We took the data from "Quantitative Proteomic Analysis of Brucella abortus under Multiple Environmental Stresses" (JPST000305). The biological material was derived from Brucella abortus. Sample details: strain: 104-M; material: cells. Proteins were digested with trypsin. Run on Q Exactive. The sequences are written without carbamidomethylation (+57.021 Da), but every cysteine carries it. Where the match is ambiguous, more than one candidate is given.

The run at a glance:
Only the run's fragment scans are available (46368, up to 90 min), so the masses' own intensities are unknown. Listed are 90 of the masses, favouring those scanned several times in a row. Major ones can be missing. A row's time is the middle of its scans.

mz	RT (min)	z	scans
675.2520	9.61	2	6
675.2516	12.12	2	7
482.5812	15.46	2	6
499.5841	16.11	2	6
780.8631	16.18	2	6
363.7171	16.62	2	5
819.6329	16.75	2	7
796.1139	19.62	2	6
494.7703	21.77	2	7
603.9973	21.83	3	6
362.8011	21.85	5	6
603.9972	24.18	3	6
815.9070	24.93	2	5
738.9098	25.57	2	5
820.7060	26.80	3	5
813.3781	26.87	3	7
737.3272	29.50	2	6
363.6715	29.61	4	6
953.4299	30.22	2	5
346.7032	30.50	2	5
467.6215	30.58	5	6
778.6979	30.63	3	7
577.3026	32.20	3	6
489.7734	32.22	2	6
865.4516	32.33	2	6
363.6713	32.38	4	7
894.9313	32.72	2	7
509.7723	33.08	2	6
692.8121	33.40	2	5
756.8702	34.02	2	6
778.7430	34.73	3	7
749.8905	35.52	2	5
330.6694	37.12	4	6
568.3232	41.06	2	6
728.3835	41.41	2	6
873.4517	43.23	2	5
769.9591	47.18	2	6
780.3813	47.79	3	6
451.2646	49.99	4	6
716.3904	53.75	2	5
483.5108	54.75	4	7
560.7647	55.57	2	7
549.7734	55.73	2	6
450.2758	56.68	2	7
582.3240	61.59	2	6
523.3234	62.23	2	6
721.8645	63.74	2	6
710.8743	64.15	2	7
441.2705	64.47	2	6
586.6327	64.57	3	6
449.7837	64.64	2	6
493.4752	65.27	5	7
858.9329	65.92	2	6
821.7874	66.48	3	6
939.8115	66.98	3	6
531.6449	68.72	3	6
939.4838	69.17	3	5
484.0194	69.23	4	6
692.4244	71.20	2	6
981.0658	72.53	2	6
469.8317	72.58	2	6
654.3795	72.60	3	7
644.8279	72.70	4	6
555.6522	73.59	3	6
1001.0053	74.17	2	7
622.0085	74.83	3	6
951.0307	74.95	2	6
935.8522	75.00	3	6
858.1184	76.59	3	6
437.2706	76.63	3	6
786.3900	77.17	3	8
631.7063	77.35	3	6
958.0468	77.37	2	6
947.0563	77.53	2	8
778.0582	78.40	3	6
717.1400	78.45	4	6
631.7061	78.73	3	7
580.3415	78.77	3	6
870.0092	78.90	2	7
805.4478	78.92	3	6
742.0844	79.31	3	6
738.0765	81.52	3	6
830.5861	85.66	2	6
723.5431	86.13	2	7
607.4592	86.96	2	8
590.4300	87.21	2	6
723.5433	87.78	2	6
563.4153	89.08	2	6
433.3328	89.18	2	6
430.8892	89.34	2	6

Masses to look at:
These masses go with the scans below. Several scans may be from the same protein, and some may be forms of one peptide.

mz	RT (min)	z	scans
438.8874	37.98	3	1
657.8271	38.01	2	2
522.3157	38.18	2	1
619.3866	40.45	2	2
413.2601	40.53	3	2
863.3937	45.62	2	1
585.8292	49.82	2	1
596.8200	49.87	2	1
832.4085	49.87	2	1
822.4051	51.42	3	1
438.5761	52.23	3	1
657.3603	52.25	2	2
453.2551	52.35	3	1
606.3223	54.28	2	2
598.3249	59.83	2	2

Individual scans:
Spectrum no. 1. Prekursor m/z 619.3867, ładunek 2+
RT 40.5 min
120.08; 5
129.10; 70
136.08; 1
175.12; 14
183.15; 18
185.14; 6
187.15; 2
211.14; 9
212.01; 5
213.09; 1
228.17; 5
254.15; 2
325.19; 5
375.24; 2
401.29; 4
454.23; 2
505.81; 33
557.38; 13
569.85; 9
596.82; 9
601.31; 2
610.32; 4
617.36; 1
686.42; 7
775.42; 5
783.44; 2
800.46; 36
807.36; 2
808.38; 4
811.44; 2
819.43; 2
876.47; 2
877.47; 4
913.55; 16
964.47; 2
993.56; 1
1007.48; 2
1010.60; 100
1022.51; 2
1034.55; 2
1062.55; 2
Fragment ions: 1010.60 is y9, 800.46 is y7, 505.81 is y9^2, 913.55 is y8, 175.12 is y1, 557.38 is y5, 211.14 is b2-NH3, 569.85 is y10^2, 686.42 is y6, 325.19 is internal-PLN, 228.17 is b2, 610.32 is internal-PLNEGV, 401.29 is y3, 783.44 is y7-NH3, 454.23 is internal-PLNE
Suggested sequence: VKPLNEGVLLR
Est. probability: 99%

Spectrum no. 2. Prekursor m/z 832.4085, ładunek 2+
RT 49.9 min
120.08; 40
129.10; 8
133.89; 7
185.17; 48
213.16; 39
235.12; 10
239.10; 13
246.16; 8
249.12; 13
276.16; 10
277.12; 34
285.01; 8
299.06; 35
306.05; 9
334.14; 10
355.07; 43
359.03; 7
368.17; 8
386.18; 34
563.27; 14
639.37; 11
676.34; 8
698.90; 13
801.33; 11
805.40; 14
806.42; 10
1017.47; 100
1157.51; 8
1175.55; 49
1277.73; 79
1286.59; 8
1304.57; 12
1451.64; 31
Fragment ions: 1017.47 is y9, 1175.55 is y11, 185.17 is a2, 120.08 is imm(F), 213.16 is b2, 277.12 is internal-FE, 1451.64 is y13, 805.40 is y7, 563.27 is y5, 249.12 is internal-FE-CO, 1304.57 is y12, 334.14 is internal-FEG, 276.16 is y2, 1286.59 is y12-H2O, 676.34 is y6, 129.10 is y1-H2O
Suggested sequence: IVFEGTPDELTADEK
Est. probability: 99%

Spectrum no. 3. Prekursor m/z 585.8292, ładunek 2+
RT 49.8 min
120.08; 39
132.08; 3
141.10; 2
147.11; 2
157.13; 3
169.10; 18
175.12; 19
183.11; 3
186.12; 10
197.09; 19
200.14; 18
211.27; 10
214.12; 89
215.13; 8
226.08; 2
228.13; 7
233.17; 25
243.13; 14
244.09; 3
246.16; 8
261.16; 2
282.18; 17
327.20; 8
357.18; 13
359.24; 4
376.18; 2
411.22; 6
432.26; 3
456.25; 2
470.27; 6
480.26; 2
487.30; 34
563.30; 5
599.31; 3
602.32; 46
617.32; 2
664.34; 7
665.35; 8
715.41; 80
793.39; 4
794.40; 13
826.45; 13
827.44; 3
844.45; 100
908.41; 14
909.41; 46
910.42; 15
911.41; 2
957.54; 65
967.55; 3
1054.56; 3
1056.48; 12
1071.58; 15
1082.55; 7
Fragment ions: 844.45 is y7, 214.12 is b2, 715.41 is y6, 957.54 is y8, 602.32 is y5, 487.30 is y4, 175.12 is y1, 197.09 is b2-NH3, 200.14 is internal-NI-CO, 1071.58 is y9, 826.45 is y7-H2O, 357.18 is internal-NIE, 186.12 is a2, 327.20 is b3, 246.16 is y2, 228.13 is internal-NI, 359.24 is y3, 244.09 is internal-DQ, 1054.56 is y9-NH3, 456.25 is b4
Suggested sequence: VNIEIDQLAR
Est. probability: 99%

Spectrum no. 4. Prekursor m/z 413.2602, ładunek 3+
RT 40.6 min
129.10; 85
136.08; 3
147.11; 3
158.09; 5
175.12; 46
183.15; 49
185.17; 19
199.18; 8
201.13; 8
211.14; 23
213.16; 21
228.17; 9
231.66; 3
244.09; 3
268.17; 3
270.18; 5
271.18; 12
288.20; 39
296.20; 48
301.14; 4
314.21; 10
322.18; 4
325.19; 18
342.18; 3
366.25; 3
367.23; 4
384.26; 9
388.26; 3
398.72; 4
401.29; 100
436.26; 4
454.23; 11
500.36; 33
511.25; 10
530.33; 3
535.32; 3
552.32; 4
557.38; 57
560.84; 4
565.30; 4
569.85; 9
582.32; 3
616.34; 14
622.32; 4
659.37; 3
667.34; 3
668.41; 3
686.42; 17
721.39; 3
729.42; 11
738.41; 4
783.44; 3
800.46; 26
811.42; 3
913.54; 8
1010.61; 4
Same neutral mass as scan 1, in a different charge state and at about the same time. Shared peaks include that scan's y1, y3, y5, y6, y7, y8, y9 and y10^2.
Fragment ions: 401.29 is y3, 557.38 is y5, 175.12 is y1, 288.20 is y2, 500.36 is y4, 800.46 is y7, 211.14 is b2-NH3, 213.16 is internal-VL, 185.17 is internal-VL-CO, 325.19 is internal-PLN, 686.42 is y6, 271.18 is y2-NH3, 454.23 is internal-PLNE, 511.25 is internal-PLNEG, 569.85 is y10^2, 384.26 is y3-NH3, 228.17 is b2, 913.54 is y8, 158.09 is y1-NH3, 270.18 is internal-GVL, 560.84 is y10-H2O^2, 1010.61 is y9, 738.41 is b7, 244.09 is internal-NE, 721.39 is b7-NH3, 268.17 is b5-NH3^2, 783.44 is y7-NH3, 668.41 is y6-H2O, 535.32 is b5-NH3
Suggested sequence: VKPLNEGVLLR
Est. probability: 99%

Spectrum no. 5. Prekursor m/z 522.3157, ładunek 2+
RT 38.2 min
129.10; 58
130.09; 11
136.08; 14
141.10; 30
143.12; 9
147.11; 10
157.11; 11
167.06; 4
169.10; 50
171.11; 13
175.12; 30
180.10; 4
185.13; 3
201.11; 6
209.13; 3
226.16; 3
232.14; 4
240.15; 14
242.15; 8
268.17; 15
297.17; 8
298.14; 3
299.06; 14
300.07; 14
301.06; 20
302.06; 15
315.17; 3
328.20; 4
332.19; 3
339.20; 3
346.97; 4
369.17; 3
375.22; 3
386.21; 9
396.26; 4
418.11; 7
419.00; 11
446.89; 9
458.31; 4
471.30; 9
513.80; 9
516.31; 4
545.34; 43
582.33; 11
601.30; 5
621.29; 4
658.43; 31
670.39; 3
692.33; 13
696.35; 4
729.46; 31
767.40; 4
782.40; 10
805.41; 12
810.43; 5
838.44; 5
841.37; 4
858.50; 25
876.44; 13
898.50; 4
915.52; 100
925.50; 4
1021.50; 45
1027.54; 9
Fragment ions: 915.52 is y9, 169.10 is b2-NH3, 545.34 is y5, 658.43 is y6, 729.46 is y7, 175.12 is y1, 858.50 is y8, 171.11 is internal-LG, 143.12 is internal-LG-CO, 513.80 is p-NH3^2, 386.21 is b4, 898.50 is y9-NH3, 328.20 is y3-NH3, 458.31 is y4, 232.14 is y2, 369.17 is b4-NH3, 315.17 is b3, 185.13 is internal-AI, 298.14 is b3-NH3
Suggested sequence: KGEAISLLGR
Est. probability: 99%

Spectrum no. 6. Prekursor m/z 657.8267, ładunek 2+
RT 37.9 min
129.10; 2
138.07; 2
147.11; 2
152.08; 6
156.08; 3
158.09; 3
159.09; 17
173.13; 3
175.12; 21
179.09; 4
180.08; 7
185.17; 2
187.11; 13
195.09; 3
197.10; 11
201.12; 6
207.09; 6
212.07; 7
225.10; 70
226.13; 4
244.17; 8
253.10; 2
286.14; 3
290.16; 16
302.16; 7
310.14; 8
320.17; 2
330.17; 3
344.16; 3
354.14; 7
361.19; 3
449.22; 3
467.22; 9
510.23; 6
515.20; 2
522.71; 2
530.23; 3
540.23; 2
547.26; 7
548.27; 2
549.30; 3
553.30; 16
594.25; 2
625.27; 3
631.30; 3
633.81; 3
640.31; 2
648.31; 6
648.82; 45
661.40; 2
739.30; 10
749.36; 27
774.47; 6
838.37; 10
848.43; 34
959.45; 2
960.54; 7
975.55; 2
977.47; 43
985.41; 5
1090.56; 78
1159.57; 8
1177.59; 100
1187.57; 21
Fragment ions: 1177.59 is y10, 1090.56 is y9, 225.10 is b2, 648.82 is p-H2O^2, 977.47 is y8, 848.43 is y7, 749.36 is y6, 175.12 is y1, 159.09 is imm(W), 197.10 is a2, 467.22 is b4, 1159.57 is y10-H2O, 547.26 is y4, 201.12 is internal-SL, 648.31 is y5, 207.09 is b2-H2O, 330.17 is internal-SLE, 530.23 is y4-NH3, 158.09 is y1-NH3, 361.19 is y3, 449.22 is b4-H2O, 173.13 is internal-SL-CO, 344.16 is y3-NH3, 959.45 is y8-H2O, 320.17 is b3-H2O
Suggested sequence: HSLEVTTWGER
Est. probability: 99%

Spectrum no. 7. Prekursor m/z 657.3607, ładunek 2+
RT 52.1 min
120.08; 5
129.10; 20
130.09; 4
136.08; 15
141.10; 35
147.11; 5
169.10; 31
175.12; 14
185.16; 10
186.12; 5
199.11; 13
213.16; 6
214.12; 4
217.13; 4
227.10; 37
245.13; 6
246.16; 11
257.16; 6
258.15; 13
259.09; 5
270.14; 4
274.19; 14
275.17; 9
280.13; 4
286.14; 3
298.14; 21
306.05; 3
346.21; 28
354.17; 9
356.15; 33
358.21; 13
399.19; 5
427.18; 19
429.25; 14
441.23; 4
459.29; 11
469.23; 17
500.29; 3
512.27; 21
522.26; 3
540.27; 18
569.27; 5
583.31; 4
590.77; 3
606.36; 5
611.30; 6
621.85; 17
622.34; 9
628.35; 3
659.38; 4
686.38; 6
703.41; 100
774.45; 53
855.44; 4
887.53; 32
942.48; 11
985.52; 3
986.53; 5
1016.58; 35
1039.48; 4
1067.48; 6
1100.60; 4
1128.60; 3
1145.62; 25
Fragment ions: 703.41 is y6, 774.45 is y7, 227.10 is internal-PE, 1016.58 is y9, 141.10 is a2, 356.15 is internal-PEE, 887.53 is y8, 169.10 is b2, 346.21 is y3, 1145.62 is y10, 512.27 is a5, 298.14 is b3, 129.10 is y1-H2O, 427.18 is b4, 540.27 is b5, 469.23 is internal-PEEL, 621.85 is y11^2, 429.25 is internal-LAPF, 199.11 is internal-PE-CO, 358.21 is internal-PFI, 258.15 is y2-NH3, 459.29 is y4, 275.17 is y2, 245.13 is internal-PF, 257.16 is y2-H2O, 611.30 is b6, 606.36 is y5, 120.08 is imm(F), 147.11 is y1, 399.19 is a4, 259.09 is internal-EE, 280.13 is b3-H2O, 130.09 is y1-NH3, 583.31 is a6, 270.14 is a3, 217.13 is internal-PF-CO, 500.29 is y9-NH3^2, 1128.60 is y10-NH3, 522.26 is b5-H2O
Suggested sequence: APEELAPFIAQK
Est. probability: 99%

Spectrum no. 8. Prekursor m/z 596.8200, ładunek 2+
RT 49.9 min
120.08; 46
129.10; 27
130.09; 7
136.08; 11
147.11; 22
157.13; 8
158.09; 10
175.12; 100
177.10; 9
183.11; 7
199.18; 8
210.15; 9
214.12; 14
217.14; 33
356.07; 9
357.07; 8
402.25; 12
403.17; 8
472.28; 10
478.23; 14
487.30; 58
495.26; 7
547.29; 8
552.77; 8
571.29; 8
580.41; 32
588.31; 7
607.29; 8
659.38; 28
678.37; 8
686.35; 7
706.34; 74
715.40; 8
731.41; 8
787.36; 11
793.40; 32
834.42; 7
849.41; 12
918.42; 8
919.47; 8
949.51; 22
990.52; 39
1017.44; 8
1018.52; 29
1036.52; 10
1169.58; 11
Against scan 3, this peptide measures about 21.98 Da heavier. The peaks in common include scan 3's b2, y1, y4 and y6. Shifted by that mass: scan 3's b4 to 478.23.
Fragment ions: 175.12 is y1, 706.34 is b6, 487.30 is y4, 990.52 is a9, 1018.52 is b9, 214.12 is b2, 478.23 is b4, 849.41 is y7-NH3, 158.09 is y1-NH3, 547.29 is y9^2, 715.40 is y6, 588.31 is p-NH3^2
Suggested sequence: VNIEIDQLAR plus a sodium ion in place of a proton (+21.982 Da), site not determined
Est. probability: 90%

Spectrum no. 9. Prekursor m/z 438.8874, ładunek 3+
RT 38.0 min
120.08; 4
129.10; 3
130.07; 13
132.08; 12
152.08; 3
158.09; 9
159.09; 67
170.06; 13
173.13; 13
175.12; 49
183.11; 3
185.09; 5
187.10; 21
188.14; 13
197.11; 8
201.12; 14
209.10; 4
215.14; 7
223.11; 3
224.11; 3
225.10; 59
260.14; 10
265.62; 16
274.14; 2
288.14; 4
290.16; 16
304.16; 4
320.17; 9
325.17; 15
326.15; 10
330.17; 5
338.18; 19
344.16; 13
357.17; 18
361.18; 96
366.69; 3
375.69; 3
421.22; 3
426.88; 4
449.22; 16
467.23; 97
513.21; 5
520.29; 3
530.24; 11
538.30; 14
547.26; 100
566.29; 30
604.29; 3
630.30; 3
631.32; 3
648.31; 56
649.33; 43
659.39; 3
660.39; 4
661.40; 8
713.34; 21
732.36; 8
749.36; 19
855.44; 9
Same neutral mass as scan 6, in a different charge state and at about the same time. Recurring here: scan 6's b2, b4, y1, y3, y4, y5 and y6.
Fragment ions: 547.26 is y4, 467.23 is b4, 361.18 is y3, 159.09 is imm(W), 225.10 is b2, 648.31 is y5, 175.12 is y1, 649.33 is b6-H2O, 566.29 is b5, 749.36 is y6, 338.18 is b3, 449.22 is b4-H2O, 265.62 is y4-NH3^2, 538.30 is a5, 201.12 is internal-SL, 344.16 is y3-NH3, 173.13 is internal-SL-CO, 530.24 is y4-NH3, 260.14 is internal-TW-CO, 158.09 is y1-NH3, 320.17 is b3-H2O, 197.11 is a2, 330.17 is internal-SLE, 304.16 is y2, 288.14 is internal-TW, 630.30 is y5-H2O, 375.69 is b7-H2O^2, 183.11 is internal-SL-H2O, 274.14 is y4^2
Suggested sequence: HSLEVTTWGER
Est. probability: 99%

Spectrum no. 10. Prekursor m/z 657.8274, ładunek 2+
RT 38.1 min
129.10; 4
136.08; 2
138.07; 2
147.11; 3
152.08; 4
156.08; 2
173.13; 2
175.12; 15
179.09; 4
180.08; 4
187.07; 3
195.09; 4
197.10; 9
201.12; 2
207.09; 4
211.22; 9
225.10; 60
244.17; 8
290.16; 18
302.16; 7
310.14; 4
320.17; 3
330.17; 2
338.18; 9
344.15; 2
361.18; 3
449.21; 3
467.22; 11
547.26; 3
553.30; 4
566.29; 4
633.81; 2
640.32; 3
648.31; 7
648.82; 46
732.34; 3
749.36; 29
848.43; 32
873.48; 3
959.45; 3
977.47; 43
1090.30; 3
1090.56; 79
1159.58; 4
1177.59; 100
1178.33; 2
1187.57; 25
The same neutral mass as scan 9, in a different charge state and at about the same time. Recurring here: that scan's b3, b4, b5, y1, y3, y4, y5 and y6.
Fragment ions: 1177.59 is y10, 1090.56 is y9, 225.10 is b2, 648.82 is p-H2O^2, 977.47 is y8, 848.43 is y7, 749.36 is y6, 175.12 is y1, 467.22 is b4, 197.10 is a2, 338.18 is b3, 648.31 is y5, 207.09 is b2-H2O, 1159.58 is y10-H2O, 566.29 is b5, 547.26 is y4, 320.17 is b3-H2O, 361.18 is y3, 449.21 is b4-H2O, 201.12 is internal-SL, 344.15 is y3-NH3, 173.13 is internal-SL-CO
Suggested sequence: HSLEVTTWGER
Est. probability: 99%

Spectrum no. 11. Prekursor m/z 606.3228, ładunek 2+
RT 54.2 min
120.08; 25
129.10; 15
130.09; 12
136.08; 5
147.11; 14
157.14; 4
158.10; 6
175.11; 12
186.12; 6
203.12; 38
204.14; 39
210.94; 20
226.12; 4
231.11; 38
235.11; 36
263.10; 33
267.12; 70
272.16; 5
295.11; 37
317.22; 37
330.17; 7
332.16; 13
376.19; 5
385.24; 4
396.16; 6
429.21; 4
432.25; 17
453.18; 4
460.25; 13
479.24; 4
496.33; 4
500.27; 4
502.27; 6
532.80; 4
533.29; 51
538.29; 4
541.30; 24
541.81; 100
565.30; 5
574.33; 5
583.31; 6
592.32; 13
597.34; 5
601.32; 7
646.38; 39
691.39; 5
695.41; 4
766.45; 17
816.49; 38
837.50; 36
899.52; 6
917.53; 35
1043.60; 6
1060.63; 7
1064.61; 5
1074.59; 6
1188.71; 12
Fragment ions: 267.12 is a2, 533.29 is y5, 204.14 is y2, 646.38 is y6, 816.49 is y8, 231.11 is b2-CH4SO, 317.22 is y3, 295.11 is b2, 917.53 is y9, 120.08 is imm(F), 432.25 is y4, 129.10 is y1-H2O, 147.11 is y1, 332.16 is b3-CH4SO, 130.09 is y1-NH3, 330.17 is internal-ITD, 186.12 is y2-H2O, 396.16 is b3, 502.27 is b5-CH4SO, 899.52 is y9-H2O, 272.16 is internal-TGI, 1064.61 is y10, 574.33 is p-CH4SO^2, 385.24 is internal-TGII, 453.18 is b4, 532.80 is y10^2
Suggested sequence: M(+15.99)FTGIITDIGK
Est. probability: 99%
Further peaks fit a co-eluting peptide: DFIAAAQHLVK (2+, m/z 606.84): 263.10 is b2, 376.19 is b3, 496.33 is y4, 766.45 is y7, 837.50 is y8

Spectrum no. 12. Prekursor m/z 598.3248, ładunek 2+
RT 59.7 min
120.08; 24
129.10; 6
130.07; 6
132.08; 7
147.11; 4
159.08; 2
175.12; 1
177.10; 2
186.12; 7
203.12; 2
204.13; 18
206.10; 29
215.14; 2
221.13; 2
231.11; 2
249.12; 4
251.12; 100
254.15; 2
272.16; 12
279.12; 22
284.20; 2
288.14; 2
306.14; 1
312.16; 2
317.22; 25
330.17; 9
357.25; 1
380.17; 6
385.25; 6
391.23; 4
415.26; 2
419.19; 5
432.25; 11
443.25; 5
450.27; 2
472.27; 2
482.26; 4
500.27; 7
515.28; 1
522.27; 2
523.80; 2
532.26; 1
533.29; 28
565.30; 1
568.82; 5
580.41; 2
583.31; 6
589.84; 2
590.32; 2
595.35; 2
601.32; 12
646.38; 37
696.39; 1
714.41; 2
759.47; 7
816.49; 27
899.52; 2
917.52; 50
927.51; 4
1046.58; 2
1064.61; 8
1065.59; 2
Compared with scan 11, this peptide measures about 16.00 Da lighter. Recurring here: that scan's y1, y2, y3, y4, y5, y6, y8 and y10. Shifted by that mass: that scan's b2 to 279.12, b3 to 380.17.
Fragment ions: 251.12 is a2, 646.38 is y6, 533.29 is y5, 816.49 is y8, 317.22 is y3, 120.08 is imm(F), 279.12 is b2, 204.13 is y2, 272.16 is internal-TGI, 432.25 is y4, 330.17 is internal-ITD, 1064.61 is y10, 759.47 is y7, 129.10 is y1-H2O, 385.25 is internal-TGII, 380.17 is b3, 443.25 is internal-IITD, 147.11 is y1, 249.12 is internal-FT, 288.14 is internal-FTG-H2O, 254.15 is internal-TGI-H2O, 899.52 is y9-H2O, 221.13 is internal-FT-CO, 284.20 is internal-GII, 1046.58 is y10-H2O, 312.16 is internal-ITD-H2O, 450.27 is y9-H2O^2, 231.11 is internal-FT-H2O, 215.14 is internal-IT, 523.80 is y10-H2O^2, 159.08 is internal-TG, 306.14 is internal-FTG, 532.26 is b5-H2O, 515.28 is y5-H2O
Suggested sequence: MFTGIITDIGK
Est. probability: 99%

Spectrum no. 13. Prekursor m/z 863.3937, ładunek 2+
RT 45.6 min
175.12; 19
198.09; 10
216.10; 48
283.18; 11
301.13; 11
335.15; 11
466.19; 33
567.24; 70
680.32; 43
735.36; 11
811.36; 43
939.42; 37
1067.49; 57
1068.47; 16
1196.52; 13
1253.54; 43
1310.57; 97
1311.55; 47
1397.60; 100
Fragment ions: 1397.60 is y12, 1310.57 is y11, 567.24 is y4, 1067.49 is y8, 216.10 is b3, 1253.54 is y10, 811.36 is y6, 680.32 is y5, 939.42 is y7, 466.19 is y3, 175.12 is y1, 1196.52 is y9, 335.15 is y2, 198.09 is b3-H2O
Suggested sequence: AGSLSGGEQQMLTMCR
Est. probability: 99%

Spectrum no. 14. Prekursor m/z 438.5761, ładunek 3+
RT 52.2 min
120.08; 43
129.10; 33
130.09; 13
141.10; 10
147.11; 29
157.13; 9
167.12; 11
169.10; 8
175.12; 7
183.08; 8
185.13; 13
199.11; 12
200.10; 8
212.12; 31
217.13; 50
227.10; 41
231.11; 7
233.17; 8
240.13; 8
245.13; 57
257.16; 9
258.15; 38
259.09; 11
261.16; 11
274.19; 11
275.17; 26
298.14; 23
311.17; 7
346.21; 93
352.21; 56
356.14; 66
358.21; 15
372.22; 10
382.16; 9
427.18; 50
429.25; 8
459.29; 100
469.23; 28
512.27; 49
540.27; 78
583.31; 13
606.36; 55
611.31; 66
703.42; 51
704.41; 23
The same neutral mass as scan 7, at another charge and at about the same time. Recurring here: scan 7's b5, b6, y1, y2, y3, y4, y5 and y6.
Fragment ions: 459.29 is y4, 346.21 is y3, 540.27 is b5, 611.31 is b6, 356.14 is internal-PEE, 245.13 is internal-PF, 352.21 is y6^2, 606.36 is y5, 703.42 is y6, 217.13 is internal-PF-CO, 427.18 is b4, 512.27 is a5, 120.08 is imm(F), 227.10 is internal-PE, 258.15 is y2-NH3, 129.10 is y1-H2O, 147.11 is y1, 469.23 is internal-PEEL, 275.17 is y2, 298.14 is b3, 358.21 is internal-PFI, 185.13 is internal-LA, 583.31 is a6, 130.09 is y1-NH3, 199.11 is internal-PE-CO, 259.09 is internal-EE, 261.16 is internal-FI, 141.10 is a2, 157.13 is internal-LA-CO, 257.16 is y2-H2O, 200.10 is internal-AQ, 169.10 is b2, 429.25 is internal-LAPF, 233.17 is internal-FI-CO
Suggested sequence: APEELAPFIAQK
Est. probability: 99%

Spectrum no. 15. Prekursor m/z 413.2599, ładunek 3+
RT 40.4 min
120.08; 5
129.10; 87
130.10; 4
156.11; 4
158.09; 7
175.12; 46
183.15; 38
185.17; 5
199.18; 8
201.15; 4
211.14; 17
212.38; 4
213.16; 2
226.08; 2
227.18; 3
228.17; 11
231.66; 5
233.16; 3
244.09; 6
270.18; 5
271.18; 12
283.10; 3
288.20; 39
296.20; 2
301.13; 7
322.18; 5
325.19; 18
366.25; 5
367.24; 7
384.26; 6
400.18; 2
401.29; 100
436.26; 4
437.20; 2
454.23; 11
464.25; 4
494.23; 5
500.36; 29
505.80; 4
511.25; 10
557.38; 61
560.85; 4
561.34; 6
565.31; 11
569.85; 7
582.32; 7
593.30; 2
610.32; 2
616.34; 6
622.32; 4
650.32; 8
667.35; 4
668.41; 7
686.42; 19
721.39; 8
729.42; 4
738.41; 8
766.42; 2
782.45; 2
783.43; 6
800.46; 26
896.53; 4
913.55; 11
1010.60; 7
Same precursor as scan 4 and at about the same time. Recurring here: scan 4's y3, y4, y5, y6, y7, y8, y9 and y10^2.
Fragment ions: 401.29 is y3, 557.38 is y5, 175.12 is y1, 288.20 is y2, 500.36 is y4, 800.46 is y7, 686.42 is y6, 325.19 is internal-PLN, 211.14 is b2-NH3, 271.18 is y2-NH3, 228.17 is b2, 913.55 is y8, 454.23 is internal-PLNE, 511.25 is internal-PLNEG, 199.18 is internal-LL-CO, 738.41 is b7, 721.39 is b7-NH3, 1010.60 is y9, 668.41 is y6-H2O, 569.85 is y10^2, 158.09 is y1-NH3, 244.09 is internal-NE, 561.34 is y10-NH3^2, 384.26 is y3-NH3, 783.43 is y7-NH3, 185.17 is internal-VL-CO, 270.18 is internal-GVL, 505.80 is y9^2, 896.53 is y8-NH3, 560.85 is y10-H2O^2, 201.15 is y3^2, 227.18 is internal-LL, 213.16 is internal-VL, 610.32 is internal-PLNEGV, 400.18 is internal-NEGV, 782.45 is y7-H2O, 226.08 is internal-NE-H2O
Suggested sequence: VKPLNEGVLLR
Est. probability: 99%

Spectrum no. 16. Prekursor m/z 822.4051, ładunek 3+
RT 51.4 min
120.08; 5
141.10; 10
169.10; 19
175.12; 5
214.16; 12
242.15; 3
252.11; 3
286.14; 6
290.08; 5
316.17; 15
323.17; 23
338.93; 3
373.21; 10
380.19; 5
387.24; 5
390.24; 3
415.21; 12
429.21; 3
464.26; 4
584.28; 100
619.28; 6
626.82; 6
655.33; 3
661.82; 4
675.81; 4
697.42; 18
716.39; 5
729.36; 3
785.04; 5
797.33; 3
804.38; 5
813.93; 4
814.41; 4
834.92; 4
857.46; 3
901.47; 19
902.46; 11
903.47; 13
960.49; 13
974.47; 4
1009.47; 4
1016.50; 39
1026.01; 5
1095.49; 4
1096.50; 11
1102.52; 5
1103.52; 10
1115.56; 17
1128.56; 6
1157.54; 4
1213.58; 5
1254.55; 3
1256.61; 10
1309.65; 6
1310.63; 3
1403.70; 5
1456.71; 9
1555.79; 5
Fragment ions: 1016.50 is y9, 901.47 is y8, 1115.56 is y10, 960.49 is y18^2, 903.47 is y16^2, 1456.71 is y13, 286.14 is b3, 1309.65 is y12, 626.82 is y11^2, 1213.58 is b12, 1026.01 is y19^2, 175.12 is y1, 716.39 is y6, 120.08 is imm(F), 1555.79 is y14, 834.92 is y15^2, 675.81 is b13^2, 1009.47 is b10, 252.11 is internal-GGH, 797.33 is b8, 655.33 is y12^2
Suggested sequence: LGDEMGGHLVFGHVDGQAEIVER
Est. probability: 99%

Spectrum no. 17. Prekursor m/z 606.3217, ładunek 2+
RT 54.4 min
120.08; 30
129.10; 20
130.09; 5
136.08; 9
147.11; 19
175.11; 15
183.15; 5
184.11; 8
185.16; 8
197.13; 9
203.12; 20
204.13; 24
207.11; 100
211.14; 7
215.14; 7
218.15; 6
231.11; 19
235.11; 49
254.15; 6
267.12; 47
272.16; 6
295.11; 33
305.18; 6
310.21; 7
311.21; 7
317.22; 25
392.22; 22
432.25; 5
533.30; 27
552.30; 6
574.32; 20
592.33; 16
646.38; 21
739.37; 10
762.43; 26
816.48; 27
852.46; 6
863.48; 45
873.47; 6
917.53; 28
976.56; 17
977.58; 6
The same precursor as scan 11 and at about the same time. Shared peaks include that scan's y1, y2, y3, y4, y5, y6, y8 and y9.
Fragment ions: 267.12 is a2, 295.11 is b2, 120.08 is imm(F), 917.53 is y9, 816.48 is y8, 533.30 is y5, 317.22 is y3, 204.13 is y2, 646.38 is y6, 129.10 is y1-H2O, 147.11 is y1, 231.11 is b2-CH4SO, 272.16 is internal-TGI, 254.15 is internal-TGI-H2O, 130.09 is y1-NH3, 432.25 is y4
Suggested sequence: M(+15.99)FTGIITDIGK
Est. probability: 99%

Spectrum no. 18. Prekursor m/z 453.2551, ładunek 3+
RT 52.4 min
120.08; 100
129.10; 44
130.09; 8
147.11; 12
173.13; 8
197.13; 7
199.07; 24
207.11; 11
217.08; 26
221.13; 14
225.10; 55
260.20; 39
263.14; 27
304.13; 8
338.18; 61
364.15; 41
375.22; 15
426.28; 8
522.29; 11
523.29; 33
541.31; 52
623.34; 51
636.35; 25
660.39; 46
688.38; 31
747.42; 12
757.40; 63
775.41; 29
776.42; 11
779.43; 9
Fragment ions: 120.08 is imm(F), 338.18 is b3, 225.10 is b2, 623.34 is y5, 129.10 is y1-H2O, 364.15 is internal-TFD, 260.20 is y2, 636.35 is b6, 375.22 is y3, 147.11 is y1, 522.29 is y4, 779.43 is y7, 130.09 is y1-NH3
Suggested sequence: SHILQGVTFDLK
Est. probability: 99%

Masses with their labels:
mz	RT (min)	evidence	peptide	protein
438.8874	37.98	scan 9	HSLEVTTWGER	ribE
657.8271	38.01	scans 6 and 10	HSLEVTTWGER	ribE
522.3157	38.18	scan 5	KGEAISLLGR	Branched-chain amino acid ABC transporter, ATP-binding protein (Q57A54)
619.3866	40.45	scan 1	VKPLNEGVLLR	ribE
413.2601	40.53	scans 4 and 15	VKPLNEGVLLR	ribE
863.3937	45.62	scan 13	AGSLSGGEQQMLTMCR	Branched-chain amino acid ABC transporter, ATP-binding protein (Q57A54)
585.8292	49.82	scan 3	VNIEIDQLAR	ribE
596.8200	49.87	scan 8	VNIEIDQLAR + a sodium ion in place of a proton (+21.982 Da) (site open)	ribE
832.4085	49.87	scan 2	IVFEGTPDELTADEK	Branched-chain amino acid ABC transporter, ATP-binding protein (Q57A54)
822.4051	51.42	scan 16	LGDEMGGHLVFGHVDGQAEIVER	ribE
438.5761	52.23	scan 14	APEELAPFIAQK	ribE
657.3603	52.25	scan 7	APEELAPFIAQK	ribE
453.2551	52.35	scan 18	SHILQGVTFDLK	Branched-chain amino acid ABC transporter, ATP-binding protein (Q57A54)
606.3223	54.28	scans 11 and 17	M(+15.99)FTGIITDIGK	ribE
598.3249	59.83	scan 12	MFTGIITDIGK	ribE

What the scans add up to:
- Scans 1, 3, 4, 6, 7, 8, 9, 10, 11, 12, 14, 15, 16 and 17: 6 peptides of Riboflavin synthase (ribE, Q2YN92). These scans cover residues 1-11, 15-25, 94-116, 129-140, 167-177 and 183-192 of its 202 residues.
- Scans 2, 5, 13 and 18: 4 peptides of Branched-chain amino acid ABC transporter, ATP-binding protein (BruAb2_0028, Q57A54). These scans cover residues 19-40, 136-151 and 216-230 of its 238 residues.